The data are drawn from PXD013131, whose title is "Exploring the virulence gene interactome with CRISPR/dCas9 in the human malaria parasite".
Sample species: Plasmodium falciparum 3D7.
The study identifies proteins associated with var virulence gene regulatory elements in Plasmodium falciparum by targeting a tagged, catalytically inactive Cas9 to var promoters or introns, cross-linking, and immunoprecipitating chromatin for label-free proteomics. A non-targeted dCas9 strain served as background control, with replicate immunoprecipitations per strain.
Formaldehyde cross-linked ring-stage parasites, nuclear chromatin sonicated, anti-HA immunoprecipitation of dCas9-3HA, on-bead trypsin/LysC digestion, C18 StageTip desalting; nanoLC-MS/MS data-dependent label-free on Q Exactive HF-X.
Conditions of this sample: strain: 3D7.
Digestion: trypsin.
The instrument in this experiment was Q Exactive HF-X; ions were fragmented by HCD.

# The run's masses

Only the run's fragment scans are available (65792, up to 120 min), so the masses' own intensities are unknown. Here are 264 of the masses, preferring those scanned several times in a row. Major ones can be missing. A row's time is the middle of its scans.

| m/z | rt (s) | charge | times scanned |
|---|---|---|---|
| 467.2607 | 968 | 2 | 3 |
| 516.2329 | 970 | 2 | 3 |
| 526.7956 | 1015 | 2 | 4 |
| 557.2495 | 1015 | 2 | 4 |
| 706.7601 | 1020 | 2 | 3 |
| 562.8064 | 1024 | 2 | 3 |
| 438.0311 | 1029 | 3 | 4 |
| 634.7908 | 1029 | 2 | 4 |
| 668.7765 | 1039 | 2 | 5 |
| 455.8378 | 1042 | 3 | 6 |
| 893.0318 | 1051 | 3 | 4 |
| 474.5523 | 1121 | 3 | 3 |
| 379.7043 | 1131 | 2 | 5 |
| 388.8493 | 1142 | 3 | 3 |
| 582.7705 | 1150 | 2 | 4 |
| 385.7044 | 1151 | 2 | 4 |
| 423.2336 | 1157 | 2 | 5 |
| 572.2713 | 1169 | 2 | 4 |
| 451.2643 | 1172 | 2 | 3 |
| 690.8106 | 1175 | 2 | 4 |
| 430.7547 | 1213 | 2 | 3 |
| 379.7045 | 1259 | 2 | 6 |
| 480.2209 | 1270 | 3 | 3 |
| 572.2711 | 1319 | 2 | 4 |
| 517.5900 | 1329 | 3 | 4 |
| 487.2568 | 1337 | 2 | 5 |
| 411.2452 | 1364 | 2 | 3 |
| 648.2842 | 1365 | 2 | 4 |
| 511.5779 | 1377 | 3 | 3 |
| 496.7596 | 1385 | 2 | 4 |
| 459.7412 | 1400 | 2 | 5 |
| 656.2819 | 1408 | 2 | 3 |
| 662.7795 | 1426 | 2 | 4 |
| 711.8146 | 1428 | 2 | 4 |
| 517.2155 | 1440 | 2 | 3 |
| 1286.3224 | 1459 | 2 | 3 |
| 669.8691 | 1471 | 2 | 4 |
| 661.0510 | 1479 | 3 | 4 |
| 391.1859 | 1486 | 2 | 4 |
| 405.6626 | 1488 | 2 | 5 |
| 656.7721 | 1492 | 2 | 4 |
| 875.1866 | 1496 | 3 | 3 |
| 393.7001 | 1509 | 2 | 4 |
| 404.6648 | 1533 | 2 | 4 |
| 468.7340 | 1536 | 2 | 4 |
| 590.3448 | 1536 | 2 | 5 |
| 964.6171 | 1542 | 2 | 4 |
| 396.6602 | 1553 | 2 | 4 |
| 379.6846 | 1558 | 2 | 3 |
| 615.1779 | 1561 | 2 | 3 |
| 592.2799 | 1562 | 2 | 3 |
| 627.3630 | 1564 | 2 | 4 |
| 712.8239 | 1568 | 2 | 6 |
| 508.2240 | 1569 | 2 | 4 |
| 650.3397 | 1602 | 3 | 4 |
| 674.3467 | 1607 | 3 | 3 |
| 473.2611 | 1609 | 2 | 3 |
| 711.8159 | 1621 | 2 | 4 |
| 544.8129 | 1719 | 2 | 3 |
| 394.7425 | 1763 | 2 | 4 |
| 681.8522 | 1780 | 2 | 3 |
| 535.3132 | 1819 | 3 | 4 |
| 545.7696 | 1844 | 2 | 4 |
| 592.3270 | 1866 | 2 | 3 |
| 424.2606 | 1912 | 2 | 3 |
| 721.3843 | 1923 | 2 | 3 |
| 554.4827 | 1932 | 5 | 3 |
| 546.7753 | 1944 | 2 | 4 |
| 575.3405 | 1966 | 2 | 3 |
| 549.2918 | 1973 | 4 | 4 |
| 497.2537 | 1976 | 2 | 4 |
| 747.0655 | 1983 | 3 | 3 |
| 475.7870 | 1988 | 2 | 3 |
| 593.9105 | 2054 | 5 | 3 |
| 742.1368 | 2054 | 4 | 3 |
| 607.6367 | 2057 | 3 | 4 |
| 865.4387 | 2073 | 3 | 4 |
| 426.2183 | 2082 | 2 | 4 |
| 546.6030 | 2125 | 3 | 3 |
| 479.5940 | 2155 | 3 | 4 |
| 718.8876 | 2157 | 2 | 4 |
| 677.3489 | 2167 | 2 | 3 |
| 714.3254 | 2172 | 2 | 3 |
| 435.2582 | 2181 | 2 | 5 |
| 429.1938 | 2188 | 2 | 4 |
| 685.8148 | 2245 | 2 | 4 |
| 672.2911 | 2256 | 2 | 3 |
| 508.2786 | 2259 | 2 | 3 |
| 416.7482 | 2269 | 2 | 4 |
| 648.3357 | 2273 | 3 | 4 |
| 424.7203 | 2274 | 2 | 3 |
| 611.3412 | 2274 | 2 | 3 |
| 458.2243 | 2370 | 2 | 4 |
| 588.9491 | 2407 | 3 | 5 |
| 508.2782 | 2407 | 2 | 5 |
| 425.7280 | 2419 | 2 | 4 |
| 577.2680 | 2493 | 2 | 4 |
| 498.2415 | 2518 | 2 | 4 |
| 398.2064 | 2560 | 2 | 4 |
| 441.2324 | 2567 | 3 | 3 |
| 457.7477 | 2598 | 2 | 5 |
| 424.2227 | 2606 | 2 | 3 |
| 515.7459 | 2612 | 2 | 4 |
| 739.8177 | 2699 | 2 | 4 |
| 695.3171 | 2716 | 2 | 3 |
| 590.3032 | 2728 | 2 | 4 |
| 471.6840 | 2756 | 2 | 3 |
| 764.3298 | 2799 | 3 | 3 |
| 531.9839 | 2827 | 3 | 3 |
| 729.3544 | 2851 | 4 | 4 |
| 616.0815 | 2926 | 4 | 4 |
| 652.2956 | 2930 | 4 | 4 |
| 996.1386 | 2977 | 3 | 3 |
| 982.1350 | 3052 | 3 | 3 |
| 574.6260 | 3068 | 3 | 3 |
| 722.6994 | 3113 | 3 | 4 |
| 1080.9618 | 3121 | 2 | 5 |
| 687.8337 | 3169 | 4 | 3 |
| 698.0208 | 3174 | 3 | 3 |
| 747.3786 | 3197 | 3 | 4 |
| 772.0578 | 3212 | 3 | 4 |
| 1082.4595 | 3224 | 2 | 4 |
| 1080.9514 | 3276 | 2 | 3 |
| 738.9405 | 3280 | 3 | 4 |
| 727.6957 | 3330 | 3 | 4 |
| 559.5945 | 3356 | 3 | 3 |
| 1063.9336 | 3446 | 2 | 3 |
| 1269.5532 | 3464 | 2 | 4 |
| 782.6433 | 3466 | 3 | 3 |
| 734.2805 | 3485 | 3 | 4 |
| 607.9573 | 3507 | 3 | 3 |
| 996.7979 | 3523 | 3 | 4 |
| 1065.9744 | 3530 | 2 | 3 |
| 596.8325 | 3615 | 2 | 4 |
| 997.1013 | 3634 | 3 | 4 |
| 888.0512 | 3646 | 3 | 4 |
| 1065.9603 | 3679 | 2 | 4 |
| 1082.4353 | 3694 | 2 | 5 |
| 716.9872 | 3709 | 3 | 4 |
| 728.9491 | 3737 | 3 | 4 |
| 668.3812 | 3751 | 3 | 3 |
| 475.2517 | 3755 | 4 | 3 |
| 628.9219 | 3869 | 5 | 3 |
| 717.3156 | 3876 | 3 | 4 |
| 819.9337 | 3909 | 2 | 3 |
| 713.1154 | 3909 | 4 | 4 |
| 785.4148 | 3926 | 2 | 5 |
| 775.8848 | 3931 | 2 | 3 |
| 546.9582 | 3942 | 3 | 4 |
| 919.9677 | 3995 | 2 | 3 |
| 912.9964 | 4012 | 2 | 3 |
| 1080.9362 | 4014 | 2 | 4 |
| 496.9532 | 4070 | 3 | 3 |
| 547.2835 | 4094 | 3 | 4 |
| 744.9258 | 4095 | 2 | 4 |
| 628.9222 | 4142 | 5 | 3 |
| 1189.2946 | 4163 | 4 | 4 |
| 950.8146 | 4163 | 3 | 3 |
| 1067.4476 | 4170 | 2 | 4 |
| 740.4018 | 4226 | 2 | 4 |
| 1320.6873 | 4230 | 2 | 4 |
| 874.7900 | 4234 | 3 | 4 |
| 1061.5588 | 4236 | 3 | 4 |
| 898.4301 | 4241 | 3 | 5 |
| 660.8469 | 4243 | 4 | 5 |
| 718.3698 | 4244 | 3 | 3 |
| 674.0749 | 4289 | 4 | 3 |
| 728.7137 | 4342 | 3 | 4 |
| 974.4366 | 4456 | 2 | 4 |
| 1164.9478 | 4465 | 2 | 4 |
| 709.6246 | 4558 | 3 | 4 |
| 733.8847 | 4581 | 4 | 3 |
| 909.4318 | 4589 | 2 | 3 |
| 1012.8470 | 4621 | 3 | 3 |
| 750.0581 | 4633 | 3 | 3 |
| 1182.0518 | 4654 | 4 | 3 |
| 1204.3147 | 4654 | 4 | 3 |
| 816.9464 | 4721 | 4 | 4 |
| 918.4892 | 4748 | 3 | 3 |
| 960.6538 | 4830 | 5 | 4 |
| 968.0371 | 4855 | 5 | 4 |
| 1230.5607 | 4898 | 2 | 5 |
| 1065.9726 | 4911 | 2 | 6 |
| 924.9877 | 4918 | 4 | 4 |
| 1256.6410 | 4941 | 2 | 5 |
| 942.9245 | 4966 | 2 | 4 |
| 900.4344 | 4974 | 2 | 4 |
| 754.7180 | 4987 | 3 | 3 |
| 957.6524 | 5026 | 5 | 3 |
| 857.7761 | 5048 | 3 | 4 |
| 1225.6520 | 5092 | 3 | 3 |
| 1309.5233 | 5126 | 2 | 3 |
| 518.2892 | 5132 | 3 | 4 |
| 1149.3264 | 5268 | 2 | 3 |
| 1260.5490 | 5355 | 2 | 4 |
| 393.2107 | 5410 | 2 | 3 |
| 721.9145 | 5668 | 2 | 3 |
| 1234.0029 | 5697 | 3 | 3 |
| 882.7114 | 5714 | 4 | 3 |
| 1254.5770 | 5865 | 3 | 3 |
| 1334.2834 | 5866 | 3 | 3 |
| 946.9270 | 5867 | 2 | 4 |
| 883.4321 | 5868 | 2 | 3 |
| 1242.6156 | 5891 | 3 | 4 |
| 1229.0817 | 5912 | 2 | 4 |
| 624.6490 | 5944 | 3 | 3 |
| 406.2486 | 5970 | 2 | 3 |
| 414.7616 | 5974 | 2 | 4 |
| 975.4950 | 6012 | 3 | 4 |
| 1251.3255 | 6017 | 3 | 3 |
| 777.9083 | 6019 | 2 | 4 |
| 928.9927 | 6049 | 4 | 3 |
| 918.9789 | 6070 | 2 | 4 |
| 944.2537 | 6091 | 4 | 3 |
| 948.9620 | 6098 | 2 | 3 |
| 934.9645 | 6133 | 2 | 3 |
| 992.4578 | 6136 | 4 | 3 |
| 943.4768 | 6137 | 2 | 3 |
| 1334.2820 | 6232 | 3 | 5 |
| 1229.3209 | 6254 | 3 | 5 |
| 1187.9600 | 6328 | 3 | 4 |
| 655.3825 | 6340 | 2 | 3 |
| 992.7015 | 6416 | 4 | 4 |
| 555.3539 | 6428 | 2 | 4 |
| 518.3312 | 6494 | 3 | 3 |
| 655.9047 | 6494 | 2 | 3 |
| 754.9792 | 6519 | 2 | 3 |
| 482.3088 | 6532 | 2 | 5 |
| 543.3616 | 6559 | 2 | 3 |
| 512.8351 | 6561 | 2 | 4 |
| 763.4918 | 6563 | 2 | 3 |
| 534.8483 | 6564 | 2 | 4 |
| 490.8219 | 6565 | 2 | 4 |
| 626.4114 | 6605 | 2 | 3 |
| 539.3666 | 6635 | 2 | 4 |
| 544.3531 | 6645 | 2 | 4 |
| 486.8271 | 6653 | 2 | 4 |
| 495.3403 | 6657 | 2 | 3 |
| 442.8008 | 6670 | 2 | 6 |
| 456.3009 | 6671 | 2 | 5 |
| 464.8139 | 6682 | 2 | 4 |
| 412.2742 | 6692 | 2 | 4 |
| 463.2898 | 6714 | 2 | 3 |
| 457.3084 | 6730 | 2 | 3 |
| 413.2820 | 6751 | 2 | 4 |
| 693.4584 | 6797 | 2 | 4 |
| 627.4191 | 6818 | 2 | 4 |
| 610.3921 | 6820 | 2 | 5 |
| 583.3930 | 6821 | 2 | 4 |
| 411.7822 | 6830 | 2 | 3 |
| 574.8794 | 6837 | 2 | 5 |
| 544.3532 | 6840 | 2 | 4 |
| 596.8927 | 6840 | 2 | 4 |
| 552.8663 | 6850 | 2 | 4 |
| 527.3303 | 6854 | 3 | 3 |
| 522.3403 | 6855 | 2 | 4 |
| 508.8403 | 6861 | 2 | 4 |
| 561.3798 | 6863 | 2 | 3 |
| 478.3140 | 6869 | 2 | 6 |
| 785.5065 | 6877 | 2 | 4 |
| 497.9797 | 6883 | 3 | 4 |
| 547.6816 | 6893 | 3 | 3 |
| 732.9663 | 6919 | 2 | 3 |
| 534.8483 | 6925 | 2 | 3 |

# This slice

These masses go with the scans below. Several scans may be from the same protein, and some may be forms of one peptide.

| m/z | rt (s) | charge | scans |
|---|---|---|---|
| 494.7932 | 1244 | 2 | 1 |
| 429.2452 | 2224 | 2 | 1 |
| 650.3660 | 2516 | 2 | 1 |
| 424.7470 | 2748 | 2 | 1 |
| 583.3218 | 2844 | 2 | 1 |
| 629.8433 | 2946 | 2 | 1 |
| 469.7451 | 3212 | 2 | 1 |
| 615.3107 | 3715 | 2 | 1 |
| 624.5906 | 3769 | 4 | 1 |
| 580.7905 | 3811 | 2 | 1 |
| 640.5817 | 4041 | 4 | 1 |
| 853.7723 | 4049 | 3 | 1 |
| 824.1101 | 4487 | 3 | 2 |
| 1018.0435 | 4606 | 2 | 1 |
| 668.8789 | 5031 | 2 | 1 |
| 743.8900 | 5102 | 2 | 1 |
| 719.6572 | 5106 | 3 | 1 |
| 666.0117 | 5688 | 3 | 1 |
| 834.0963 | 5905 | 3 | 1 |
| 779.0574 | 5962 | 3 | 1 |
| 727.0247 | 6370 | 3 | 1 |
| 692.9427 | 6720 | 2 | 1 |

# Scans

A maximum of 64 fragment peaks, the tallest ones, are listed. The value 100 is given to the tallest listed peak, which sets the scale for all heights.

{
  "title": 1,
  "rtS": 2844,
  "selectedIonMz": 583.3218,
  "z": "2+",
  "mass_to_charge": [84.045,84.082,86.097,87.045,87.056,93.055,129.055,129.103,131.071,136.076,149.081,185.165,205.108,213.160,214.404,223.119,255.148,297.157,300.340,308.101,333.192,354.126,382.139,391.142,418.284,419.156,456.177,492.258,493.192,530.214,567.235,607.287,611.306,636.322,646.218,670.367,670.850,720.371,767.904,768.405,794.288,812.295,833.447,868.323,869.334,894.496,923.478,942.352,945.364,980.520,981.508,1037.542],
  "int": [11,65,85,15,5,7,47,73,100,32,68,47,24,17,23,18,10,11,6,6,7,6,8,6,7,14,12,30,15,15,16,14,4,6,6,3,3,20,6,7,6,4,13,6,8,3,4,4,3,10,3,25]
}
Best hit: KGFILDGYPR (confidence 99%)
Protein: Adenylate kinase 1 (AK1, Q8IJV6)
Interpreted peaks: Imm-K-NH3 at 84.082; Imm-L/I at 86.097; Imm-Y at 136.076; y2-NH3 at 255.148; b3 at 333.192; y4 at 492.258; y5 at 607.287; y6 at 720.371; y7 at 833.447; y8 at 980.520; y9 at 1037.542

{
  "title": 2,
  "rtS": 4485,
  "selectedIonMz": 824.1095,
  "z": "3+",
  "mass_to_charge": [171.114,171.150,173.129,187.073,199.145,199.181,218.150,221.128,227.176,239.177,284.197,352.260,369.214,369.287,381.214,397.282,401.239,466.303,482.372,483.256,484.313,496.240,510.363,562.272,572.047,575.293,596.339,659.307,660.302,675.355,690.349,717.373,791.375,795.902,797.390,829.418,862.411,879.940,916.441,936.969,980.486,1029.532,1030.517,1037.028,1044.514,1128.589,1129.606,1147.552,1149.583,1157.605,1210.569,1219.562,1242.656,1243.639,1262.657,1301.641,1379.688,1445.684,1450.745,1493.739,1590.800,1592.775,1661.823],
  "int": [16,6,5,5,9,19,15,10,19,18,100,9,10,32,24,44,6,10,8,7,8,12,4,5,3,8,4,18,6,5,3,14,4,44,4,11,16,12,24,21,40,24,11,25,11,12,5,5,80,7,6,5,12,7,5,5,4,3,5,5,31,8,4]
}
Best hit: no reliable match

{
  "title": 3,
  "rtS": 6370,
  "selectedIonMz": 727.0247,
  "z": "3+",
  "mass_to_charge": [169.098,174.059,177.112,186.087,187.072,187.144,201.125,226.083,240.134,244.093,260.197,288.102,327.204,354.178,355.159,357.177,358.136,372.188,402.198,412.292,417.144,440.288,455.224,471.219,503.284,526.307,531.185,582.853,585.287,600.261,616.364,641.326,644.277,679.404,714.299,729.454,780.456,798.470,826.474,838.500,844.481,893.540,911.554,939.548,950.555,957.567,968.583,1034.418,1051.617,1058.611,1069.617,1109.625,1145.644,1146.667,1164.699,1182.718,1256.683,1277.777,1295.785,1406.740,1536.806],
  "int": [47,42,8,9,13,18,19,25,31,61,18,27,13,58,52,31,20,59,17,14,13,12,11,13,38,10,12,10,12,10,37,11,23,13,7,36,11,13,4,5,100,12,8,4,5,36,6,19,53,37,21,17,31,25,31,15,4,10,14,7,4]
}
Best hit: [+42.0106]-MNENLENFSTIDLLNELK (confidence 99%)
Protein: Adenylate kinase 1 (AK1, Q8IJV6)
Interpreted peaks: b1 at 174.059; y2 at 260.197; b2 at 288.102; int ENL at 357.177; int NEN at 358.136; b3 at 417.144; int NENL at 471.219; y4 at 503.284; b4 at 531.185; y5 at 616.364; b5 at 644.277; y6 at 729.454; y7-H2O at 826.474; y7 at 844.481; y8-H2O at 939.548; y8 at 957.567; b8 at 1034.418; y9 at 1058.611; y10 at 1145.644; y12 at 1406.740

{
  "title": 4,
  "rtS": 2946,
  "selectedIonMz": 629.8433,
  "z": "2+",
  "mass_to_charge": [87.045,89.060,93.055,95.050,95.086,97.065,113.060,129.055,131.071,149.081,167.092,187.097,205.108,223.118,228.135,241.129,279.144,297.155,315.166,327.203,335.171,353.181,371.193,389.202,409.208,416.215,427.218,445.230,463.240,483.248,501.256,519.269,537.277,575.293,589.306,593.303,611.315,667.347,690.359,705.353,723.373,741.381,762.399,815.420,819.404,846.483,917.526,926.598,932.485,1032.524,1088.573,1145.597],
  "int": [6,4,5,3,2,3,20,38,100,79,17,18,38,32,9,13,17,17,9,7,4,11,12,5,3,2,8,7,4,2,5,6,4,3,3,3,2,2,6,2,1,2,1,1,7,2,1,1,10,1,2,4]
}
Best hit: IGGVIETGPYPR (confidence 90%)
Protein: Transcription elongation factor SPT5, putative (PF3D7_0610900, C6KSV4)
Interpreted peaks: b3 at 228.135; b4 at 327.203; y5 at 589.306; y6 at 690.359; y7 at 819.404; y8 at 932.485; y10 at 1088.573; y11 at 1145.597

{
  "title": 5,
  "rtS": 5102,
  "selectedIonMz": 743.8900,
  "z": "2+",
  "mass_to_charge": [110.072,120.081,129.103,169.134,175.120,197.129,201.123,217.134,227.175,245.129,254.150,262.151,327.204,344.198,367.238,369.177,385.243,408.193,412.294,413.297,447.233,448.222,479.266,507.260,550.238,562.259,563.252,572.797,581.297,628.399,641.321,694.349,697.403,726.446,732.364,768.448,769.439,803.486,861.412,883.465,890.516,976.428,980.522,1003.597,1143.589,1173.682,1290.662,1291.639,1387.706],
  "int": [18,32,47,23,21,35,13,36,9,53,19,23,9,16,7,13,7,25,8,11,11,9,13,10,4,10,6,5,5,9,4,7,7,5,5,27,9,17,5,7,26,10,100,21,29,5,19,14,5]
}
Best hit: VPFYPDAYFLVR (confidence 99%)
Protein: DNA primase large subunit (PF3D7_0910900, C0H531)
Interpreted peaks: Imm-F at 120.081; a2 at 169.134; y1 at 175.120; b2 at 197.129; int PF-CO at 217.134; int PF at 245.129; b3 at 344.198; int PFY at 408.193; a4 at 479.266; b4 at 507.260; y11^2 at 694.349; y5 at 697.403; y6 at 768.448; y7 at 883.465; y8 at 980.522; y9 at 1143.589; y10 at 1290.662; y11 at 1387.706

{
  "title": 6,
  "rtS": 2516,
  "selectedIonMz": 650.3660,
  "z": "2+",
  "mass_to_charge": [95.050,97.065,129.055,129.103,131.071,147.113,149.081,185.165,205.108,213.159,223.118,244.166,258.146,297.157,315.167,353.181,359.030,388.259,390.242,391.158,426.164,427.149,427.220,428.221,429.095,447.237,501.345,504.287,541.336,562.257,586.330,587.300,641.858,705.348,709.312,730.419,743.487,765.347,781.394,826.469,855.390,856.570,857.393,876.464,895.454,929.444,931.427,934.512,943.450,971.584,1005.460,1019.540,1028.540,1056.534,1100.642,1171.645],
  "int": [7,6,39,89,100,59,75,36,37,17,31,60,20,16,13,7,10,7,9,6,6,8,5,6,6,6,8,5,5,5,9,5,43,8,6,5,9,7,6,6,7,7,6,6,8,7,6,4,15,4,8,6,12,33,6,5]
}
Best hit: QAEDLNKLLQK (confidence 99%)
Protein: Adenylate kinase 1 (AK1, Q8IJV6)
Interpreted peaks: y1-H2O at 129.103; y1 at 147.113; y2-NH3 at 258.146; y3 at 388.259; b4-H2O at 426.164; b4-NH3 at 427.149; y4 at 501.345; b9-H2O^2 at 504.287; prec-NH3^2 at 641.858; y6 at 743.487; b7-H2O at 781.394; y7 at 856.570; b8-NH3 at 895.454; y8 at 971.584; y9 at 1100.642

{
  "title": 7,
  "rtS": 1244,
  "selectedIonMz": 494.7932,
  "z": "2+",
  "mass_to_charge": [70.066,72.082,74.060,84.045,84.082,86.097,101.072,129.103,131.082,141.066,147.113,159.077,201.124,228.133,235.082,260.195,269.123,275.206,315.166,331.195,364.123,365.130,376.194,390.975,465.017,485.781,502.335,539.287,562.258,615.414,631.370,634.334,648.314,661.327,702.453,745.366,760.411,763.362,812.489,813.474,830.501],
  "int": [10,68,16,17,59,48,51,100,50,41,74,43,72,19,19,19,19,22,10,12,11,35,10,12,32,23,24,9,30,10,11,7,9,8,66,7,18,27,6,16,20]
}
Best hit: GTQSLNLKK (confidence 99%)
Protein: Adenylate kinase 1 (AK1, Q8IJV6)
Interpreted peaks: Imm-T at 74.060; Imm-Q-NH3 at 84.045; Imm-K-NH3 at 84.082; Imm-L/I at 86.097; Imm-Q at 101.072; y1-H2O at 129.103; a2 at 131.082; b2-H2O at 141.066; y1 at 147.113; b2 at 159.077; b3-H2O at 269.123; y2 at 275.206; int SLN at 315.166; prec-H2O^2 at 485.781; y4 at 502.335; y5 at 615.414; y6 at 702.453; y7-H2O at 812.489; y7-NH3 at 813.474; y7 at 830.501

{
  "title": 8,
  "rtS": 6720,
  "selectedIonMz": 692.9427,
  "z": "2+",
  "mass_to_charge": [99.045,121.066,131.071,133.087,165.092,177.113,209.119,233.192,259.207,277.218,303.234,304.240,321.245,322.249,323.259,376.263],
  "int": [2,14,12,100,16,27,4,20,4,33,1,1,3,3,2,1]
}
Best hit: unassigned

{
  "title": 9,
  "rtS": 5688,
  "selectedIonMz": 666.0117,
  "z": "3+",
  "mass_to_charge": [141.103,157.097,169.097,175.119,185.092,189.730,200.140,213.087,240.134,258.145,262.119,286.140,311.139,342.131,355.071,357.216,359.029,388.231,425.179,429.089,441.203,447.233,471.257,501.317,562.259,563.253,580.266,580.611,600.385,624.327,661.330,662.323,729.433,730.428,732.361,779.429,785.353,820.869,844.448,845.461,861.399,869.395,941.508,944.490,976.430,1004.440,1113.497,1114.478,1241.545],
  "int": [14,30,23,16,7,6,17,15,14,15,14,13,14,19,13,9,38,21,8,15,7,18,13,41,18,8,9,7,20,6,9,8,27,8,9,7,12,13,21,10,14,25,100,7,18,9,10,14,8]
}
Best hit: LDGVFYFNVPDEVLVNR (confidence 99%)
Protein: Adenylate kinase 1 (AK1, Q8IJV6)
Interpreted peaks: y1 at 175.119; a3 at 258.145; b3 at 286.140; int PDE at 342.131; y3 at 388.231; y8^2 at 471.257; y4 at 501.317; y5 at 600.385; y6 at 729.433; y7 at 844.448; y8 at 941.508

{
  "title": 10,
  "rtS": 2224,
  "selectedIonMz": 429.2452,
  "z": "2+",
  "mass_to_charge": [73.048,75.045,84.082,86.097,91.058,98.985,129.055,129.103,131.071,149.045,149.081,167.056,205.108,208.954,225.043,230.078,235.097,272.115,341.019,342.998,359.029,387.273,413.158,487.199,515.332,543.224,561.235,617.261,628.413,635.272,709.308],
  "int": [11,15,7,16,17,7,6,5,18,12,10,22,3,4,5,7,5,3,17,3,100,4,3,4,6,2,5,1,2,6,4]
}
Best hit: DNIQIVR (confidence 65%); none of these (confidence 35%)
Protein: Transcription elongation factor SPT5, putative (PF3D7_0610900, C6KSV4), if the peptide is right
Interpreted peaks: Imm-L/I at 86.097; b2 at 230.078; y3 at 387.273; y4 at 515.332; y5 at 628.413

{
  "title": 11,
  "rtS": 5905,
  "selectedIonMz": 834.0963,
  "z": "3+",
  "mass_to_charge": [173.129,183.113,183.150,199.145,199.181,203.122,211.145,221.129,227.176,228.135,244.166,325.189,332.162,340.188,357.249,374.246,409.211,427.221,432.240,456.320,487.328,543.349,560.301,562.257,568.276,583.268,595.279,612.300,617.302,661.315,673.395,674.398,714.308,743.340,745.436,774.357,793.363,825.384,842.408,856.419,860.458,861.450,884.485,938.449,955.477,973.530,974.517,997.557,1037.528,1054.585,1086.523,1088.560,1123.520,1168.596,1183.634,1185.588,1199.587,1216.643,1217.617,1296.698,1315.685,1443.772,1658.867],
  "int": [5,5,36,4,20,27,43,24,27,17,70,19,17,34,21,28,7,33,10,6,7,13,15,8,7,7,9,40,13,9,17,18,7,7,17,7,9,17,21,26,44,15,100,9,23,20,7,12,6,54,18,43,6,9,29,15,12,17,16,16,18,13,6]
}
Best hit: VMPLNTGEPFVVQDIDAMSVLPK (confidence 99%)
Protein: IMP1-like protein, putative (PF3D7_0730400, Q8IBF5)
Interpreted peaks: a2 at 203.122; y2 at 244.166; int PLN at 325.189; y3 at 357.249; y4 at 456.320; y5 at 543.349; int PLNTGE at 612.300; y6 at 674.398; y7 at 745.436; b8-NH3 at 825.384; b8 at 842.408; y8 at 860.458; y9 at 973.530; b10 at 1086.523; y10 at 1088.560; b11 at 1185.588; y11-NH3 at 1199.587; y11 at 1216.643; y12 at 1315.685; y15 at 1658.867

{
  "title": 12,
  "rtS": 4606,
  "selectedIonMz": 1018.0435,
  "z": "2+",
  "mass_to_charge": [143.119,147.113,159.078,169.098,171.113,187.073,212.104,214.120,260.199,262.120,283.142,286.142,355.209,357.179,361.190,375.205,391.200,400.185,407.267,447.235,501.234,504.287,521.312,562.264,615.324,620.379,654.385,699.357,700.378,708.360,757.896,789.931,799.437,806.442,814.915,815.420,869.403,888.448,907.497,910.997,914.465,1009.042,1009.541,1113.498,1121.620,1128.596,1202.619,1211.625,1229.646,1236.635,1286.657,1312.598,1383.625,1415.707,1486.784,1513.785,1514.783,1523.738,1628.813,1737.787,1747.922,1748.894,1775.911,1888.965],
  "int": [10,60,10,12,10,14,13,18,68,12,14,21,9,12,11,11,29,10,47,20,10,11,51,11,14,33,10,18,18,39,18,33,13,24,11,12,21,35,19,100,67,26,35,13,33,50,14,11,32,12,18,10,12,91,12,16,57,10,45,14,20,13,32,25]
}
Best hit: VDLESRVDTLTGEVNFLK (confidence 99%)
Interpreted peaks: y1 at 147.113; int TG at 159.078; int GE at 187.073; int VN at 214.120; y2 at 260.199; int NF at 262.120; int GEV at 286.142; int VNF at 361.190; int NFL at 375.205; int GEVN at 400.185; y3 at 407.267; y4-NH3 at 504.287; y4 at 521.312; b11^2 at 615.324; y5 at 620.379; b13-H2O^2 at 699.357; b13^2 at 708.360; b14^2 at 757.896; y14^2 at 789.931; b7 at 799.437; y7 at 806.442; b15^2 at 814.915; b15^2 isotope at 815.420; b16^2 at 888.448; y8 at 907.497; y16^2 at 910.997; b8 at 914.465; prec-H2O^2 at 1009.042; prec-NH3^2 at 1009.541; y10 at 1121.620; b10 at 1128.596; b11-H2O at 1211.625; b11 at 1229.646; y11 at 1236.635; b12 at 1286.657; b13 at 1415.707; a14 at 1486.784; b14 at 1514.783; b15 at 1628.813; b16 at 1775.911; b17 at 1888.965

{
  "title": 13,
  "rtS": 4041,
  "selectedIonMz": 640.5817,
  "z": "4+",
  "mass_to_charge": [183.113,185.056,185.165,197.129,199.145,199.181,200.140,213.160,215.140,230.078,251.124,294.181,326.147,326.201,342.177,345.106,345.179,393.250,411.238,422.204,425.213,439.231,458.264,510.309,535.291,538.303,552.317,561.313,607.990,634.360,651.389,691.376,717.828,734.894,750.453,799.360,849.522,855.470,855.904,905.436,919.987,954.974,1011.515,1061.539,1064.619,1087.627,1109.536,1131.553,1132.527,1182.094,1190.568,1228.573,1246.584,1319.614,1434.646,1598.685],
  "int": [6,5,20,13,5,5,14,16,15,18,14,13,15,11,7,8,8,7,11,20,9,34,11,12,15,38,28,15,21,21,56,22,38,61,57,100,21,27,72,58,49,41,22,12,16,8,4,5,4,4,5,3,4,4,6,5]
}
Best hit: VPGGNILVVLYDEEKEQDRGNSK (confidence 99%)
Protein: Profilin (Pfn, Q8I2J4)
Interpreted peaks: int LV-CO at 185.165; b2 at 197.129; int VV at 199.145; int LV at 213.160; int PGGN at 326.147; int GGNI at 342.177; b5 at 425.213; int PGGNI at 439.231; a6 at 510.309; b6 at 538.303; int PGGNIL at 552.317; y5 at 561.313; b7-NH3 at 634.360; b7 at 651.389; y12^2 at 717.828; b8 at 750.453; y13^2 at 799.360; b9 at 849.522; y14^2 at 855.904; y15^2 at 905.436; y16^2 at 954.974; y17^2 at 1011.515; y9 at 1061.539; y21^2 at 1182.094; y10 at 1190.568; y11 at 1319.614; y12 at 1434.646

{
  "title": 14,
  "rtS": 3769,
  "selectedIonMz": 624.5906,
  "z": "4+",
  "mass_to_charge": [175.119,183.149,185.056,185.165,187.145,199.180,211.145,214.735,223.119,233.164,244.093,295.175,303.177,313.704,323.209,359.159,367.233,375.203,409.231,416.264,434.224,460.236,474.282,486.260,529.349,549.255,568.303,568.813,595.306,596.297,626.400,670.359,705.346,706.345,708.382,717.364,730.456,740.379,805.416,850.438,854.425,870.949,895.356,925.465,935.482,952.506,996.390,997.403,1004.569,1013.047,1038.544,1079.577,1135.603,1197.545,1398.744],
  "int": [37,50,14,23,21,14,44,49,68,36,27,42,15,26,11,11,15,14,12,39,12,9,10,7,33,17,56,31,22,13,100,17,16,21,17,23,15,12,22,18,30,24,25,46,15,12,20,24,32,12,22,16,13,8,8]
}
Best hit: IFNPPKVPFRDDVTNEPLIQR (confidence 90%)
Protein: Adenylate kinase 1 (AK1, Q8IJV6)
Interpreted peaks: y1 at 175.119; a2 at 233.164; y2 at 303.177; y5^2 at 313.704; int PPK at 323.209; b3 at 375.203; y3 at 416.264; y4 at 529.349; y5 at 626.400; b14-NH3^2 at 805.416; y14^2 at 850.438; b15^2 at 870.949; b16^2 at 935.482; y8-H2O at 952.506

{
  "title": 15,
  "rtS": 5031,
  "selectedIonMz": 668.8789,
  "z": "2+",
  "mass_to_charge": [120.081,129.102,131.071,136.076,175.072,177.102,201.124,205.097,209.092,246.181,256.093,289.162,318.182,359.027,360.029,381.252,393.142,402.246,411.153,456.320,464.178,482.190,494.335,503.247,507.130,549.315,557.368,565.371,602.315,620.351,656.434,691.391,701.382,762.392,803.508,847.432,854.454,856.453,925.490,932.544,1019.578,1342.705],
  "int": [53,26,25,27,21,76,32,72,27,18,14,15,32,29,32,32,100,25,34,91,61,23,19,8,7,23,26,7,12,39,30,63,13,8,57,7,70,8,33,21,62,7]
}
Best hit: GFLSEFVTPIVK (confidence 99%)
Protein: DNA topoisomerase 2 (PF3D7_1433500, Q8ILC8)
Interpreted peaks: Imm-F at 120.081; y1-H2O at 129.102; a2 at 177.102; b2 at 205.097; y2 at 246.181; b3 at 318.182; y4 at 456.320; y5 at 557.368; y6 at 656.434; b7-H2O at 762.392; y7 at 803.508; y8 at 932.544; y9 at 1019.578

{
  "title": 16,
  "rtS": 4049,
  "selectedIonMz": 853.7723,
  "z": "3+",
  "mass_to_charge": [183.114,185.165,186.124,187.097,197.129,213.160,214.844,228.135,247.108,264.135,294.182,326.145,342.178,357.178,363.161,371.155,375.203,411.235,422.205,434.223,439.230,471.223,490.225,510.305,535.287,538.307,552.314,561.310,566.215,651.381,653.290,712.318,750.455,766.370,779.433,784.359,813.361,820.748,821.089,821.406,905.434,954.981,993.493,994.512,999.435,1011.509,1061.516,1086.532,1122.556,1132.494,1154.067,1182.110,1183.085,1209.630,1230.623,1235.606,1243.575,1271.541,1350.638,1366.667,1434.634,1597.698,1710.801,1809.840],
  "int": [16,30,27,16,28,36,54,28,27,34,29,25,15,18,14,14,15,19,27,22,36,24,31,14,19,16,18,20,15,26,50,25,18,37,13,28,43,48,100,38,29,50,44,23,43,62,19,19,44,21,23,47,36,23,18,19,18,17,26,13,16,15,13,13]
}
Same neutral mass as scan 13, at another charge and at about the same time. Recurring here: that scan's b8, y5, y9, y12, y15^2, y16^2, y17^2 and y21^2.
Best hit: VPGGNILVVLYDEEKEQDRGNSK (confidence 90%)
Protein: Profilin (Pfn, Q8I2J4)
Interpreted peaks: b2 at 197.129; int PGGN at 326.145; int GGNI at 342.178; int PGGNI at 439.230; a6 at 510.305; b6 at 538.307; int PGGNIL at 552.314; y5 at 561.310; b7 at 651.381; b8 at 750.455; y22^3 at 820.748; y22^3 isotope at 821.089; y15^2 at 905.434; y16^2 at 954.981; y17^2 at 1011.509; y9 at 1061.516; y21^2 at 1182.110; y22^2 at 1230.623; y12 at 1434.634; y13 at 1597.698; y14 at 1710.801; y15 at 1809.840

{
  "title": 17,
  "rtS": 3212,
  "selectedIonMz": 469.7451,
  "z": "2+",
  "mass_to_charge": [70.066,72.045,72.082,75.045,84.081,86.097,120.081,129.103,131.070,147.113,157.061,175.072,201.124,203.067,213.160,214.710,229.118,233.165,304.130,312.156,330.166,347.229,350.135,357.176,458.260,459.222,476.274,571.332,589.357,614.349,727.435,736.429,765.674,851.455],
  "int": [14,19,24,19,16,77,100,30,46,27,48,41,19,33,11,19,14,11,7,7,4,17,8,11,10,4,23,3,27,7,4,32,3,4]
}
Best hit: SDFLESIK (confidence 99%)
Protein: ER membrane protein complex subunit 7, putative (PF3D7_1310500, Q8IEL0)
Interpreted peaks: Imm-K-NH3 at 84.081; Imm-L/I at 86.097; Imm-F at 120.081; y1-H2O at 129.103; y1 at 147.113; a2 at 175.072; int SI at 201.124; b2 at 203.067; int LES-H2O at 312.156; int LES at 330.166; y3 at 347.229; b3 at 350.135; y4-H2O at 458.260; y4 at 476.274; y5 at 589.357; y6 at 736.429; y7 at 851.455

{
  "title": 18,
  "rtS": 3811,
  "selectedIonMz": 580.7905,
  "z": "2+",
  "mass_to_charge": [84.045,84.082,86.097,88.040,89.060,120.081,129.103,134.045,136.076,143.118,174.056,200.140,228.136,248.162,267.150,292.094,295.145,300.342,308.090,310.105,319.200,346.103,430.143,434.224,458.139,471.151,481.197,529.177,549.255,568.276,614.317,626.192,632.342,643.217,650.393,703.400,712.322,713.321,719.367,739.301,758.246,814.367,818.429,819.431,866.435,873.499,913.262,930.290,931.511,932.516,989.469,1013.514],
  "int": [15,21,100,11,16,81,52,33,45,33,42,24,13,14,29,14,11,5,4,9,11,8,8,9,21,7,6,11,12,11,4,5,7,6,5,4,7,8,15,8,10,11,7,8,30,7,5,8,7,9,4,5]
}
Best hit: FFFSSELQR (confidence 95%)
Protein: Cation transporting ATPase, putative (PF3D7_0727800, Q8IBH9)
Interpreted peaks: Imm-E-H2O at 84.045; Imm-L/I at 86.097; Imm-F at 120.081; a2 at 267.150; b2 at 295.145; y5-H2O at 614.317; y5 at 632.342; y6 at 719.367; y7 at 866.435; y8 at 1013.514

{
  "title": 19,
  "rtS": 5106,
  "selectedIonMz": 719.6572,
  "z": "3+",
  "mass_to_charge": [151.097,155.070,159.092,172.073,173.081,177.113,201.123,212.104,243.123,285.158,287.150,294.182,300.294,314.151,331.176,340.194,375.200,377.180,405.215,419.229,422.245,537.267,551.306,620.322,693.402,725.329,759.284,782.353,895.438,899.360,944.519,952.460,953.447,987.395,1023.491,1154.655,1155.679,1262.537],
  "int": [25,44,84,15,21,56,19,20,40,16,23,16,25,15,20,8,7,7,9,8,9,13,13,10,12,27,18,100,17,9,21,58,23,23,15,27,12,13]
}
Best hit: LGNMGGDMPNFAGLGGMDQFK (confidence 99%)
Protein: HSP90 co-chaperone p23 (PF3D7_1453700, Q8IKU1)
Interpreted peaks: b3 at 285.158; y2 at 294.182; y3-NH3 at 405.215; y3 at 422.245; y4 at 537.267; y6 at 725.329; b8-NH3 at 759.284; y7 at 782.353; y8 at 895.438; y9 at 952.460; b10 at 987.395; y10 at 1023.491; b13 at 1262.537

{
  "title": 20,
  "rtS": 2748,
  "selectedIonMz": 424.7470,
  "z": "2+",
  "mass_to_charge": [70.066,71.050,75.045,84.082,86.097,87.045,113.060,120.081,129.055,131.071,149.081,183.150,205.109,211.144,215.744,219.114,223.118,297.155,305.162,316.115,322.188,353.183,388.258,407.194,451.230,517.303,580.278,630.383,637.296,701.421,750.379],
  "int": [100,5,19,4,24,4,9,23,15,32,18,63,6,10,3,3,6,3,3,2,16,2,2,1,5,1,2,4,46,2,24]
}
Best hit: FAELLQK (confidence 90%)
Protein: EMP1 protein (A0A5P1A234)
Interpreted peaks: Imm-K-NH3 at 84.082; Imm-L/I at 86.097; Imm-F at 120.081; b2 at 219.114; y3 at 388.258; y5 at 630.383; y6 at 701.421

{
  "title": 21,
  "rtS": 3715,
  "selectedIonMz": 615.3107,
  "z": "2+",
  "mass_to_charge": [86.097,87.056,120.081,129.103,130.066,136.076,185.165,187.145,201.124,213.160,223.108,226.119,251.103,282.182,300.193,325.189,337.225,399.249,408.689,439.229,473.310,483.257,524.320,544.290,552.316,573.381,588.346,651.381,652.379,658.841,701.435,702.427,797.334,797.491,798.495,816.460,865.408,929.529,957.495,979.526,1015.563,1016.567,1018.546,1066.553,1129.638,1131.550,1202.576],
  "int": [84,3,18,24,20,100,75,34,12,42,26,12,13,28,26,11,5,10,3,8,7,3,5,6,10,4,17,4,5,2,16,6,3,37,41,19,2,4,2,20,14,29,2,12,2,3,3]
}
Best hit: YSYDLSNVIR (confidence 99%)
Protein: ubiquitinyl hydrolase 1 (PF3D7_1408700, Q8IM09)
Interpreted peaks: Imm-L/I at 86.097; Imm-N at 87.056; Imm-Y at 136.076; a2 at 223.108; b2 at 251.103; y5 at 588.346; y6 at 701.435; y7 at 816.460; y8 at 979.526; y9 at 1066.553

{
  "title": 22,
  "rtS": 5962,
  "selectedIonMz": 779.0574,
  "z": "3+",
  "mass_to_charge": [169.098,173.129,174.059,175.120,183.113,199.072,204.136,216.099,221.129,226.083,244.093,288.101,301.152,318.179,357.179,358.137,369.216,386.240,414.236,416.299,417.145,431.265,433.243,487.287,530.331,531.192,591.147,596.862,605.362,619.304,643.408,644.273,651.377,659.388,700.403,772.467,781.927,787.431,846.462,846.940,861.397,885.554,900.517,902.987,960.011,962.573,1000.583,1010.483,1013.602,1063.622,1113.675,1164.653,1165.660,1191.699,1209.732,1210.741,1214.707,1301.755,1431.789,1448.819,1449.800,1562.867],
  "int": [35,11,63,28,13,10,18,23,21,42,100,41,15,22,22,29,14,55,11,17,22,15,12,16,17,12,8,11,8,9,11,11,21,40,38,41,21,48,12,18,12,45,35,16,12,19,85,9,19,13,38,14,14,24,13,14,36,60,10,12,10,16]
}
Against scan 3, the neutral mass is about 156.10 Da heavier. Shared peaks include scan 3's b1, b2, b3, b4 and b5. Shifted by that mass: scan 3's y2 to 416.299 (y3 here), y4 to 659.388 (y5 here), y5 to 772.467 (y6 here), y6 to 885.554 (y7 here), y7 to 1000.583 (y8 here).
Best hit: [+42.0106]-MNENLENFSTIDLLNELKR (confidence 99%)
Protein: Adenylate kinase 1 (AK1, Q8IJV6)
Interpreted peaks: b1 at 174.059; y1 at 175.120; int NE-CO at 216.099; int NE-H2O at 226.083; int NE at 244.093; b2 at 288.101; int ENL at 357.179; int NEN at 358.137; y3 at 416.299; b3 at 417.145; b4 at 531.192; b5 at 644.273; y11^2 at 651.377; y5 at 659.388; y6 at 772.467; y13^2 at 781.927; y14^2 at 846.462; y7 at 885.554; y15^2 at 902.987; y16^2 at 960.011; y8 at 1000.583; y9 at 1113.675; y10 at 1214.707; y11 at 1301.755; y12-NH3 at 1431.789; y12 at 1448.819; y13 at 1562.867

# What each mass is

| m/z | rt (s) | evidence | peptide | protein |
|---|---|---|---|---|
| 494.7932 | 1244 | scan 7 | GTQSLNLKK | AK1 |
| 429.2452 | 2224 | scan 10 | DNIQIVR (uncertain) | Transcription elongation factor SPT5, putative (C6KSV4), if the peptide is right |
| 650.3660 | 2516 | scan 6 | QAEDLNKLLQK | AK1 |
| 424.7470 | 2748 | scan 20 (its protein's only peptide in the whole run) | FAELLQK | EMP1 protein (A0A5P1A234) (rests on one peptide) |
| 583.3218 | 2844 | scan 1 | KGFILDGYPR | AK1 |
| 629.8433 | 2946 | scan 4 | IGGVIETGPYPR | Transcription elongation factor SPT5, putative (C6KSV4) |
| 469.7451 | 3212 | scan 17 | SDFLESIK | ER membrane protein complex subunit 7, putative (Q8IEL0) |
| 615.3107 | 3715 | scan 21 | YSYDLSNVIR | ubiquitinyl hydrolase 1 (Q8IM09) |
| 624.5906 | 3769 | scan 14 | IFNPPKVPFRDDVTNEPLIQR | AK1 |
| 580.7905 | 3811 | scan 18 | FFFSSELQR | Cation transporting ATPase, putative (Q8IBH9) |
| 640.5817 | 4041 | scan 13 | VPGGNILVVLYDEEKEQDRGNSK | Pfn |
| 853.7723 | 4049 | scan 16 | VPGGNILVVLYDEEKEQDRGNSK | Pfn |
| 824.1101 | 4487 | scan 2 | unassigned | - |
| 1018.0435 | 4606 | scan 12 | VDLESRVDTLTGEVNFLK | - |
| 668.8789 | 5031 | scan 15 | GFLSEFVTPIVK | DNA topoisomerase 2 (Q8ILC8) |
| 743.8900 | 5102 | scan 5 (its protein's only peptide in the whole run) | VPFYPDAYFLVR | DNA primase large subunit (C0H531) (rests on one peptide) |
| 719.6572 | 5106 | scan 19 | LGNMGGDMPNFAGLGGMDQFK | HSP90 co-chaperone p23 (Q8IKU1) |
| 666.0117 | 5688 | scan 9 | LDGVFYFNVPDEVLVNR | AK1 |
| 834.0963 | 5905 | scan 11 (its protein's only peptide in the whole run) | VMPLNTGEPFVVQDIDAMSVLPK | IMP1-like protein, putative (Q8IBF5) (rests on one peptide) |
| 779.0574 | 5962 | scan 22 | [+42.0106]-MNENLENFSTIDLLNELKR | AK1 |
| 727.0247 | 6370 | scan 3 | [+42.0106]-MNENLENFSTIDLLNELK | AK1 |
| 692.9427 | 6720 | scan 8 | unassigned | - |

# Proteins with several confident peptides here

- Scans 1, 3, 6, 7, 9, 14 and 22: 7 peptides of Adenylate kinase 1 (AK1, Q8IJV6). These scans cover residues 1-19, 42-50, 107-116, 120-130, 135-151 and 168-188 of its 242 residues.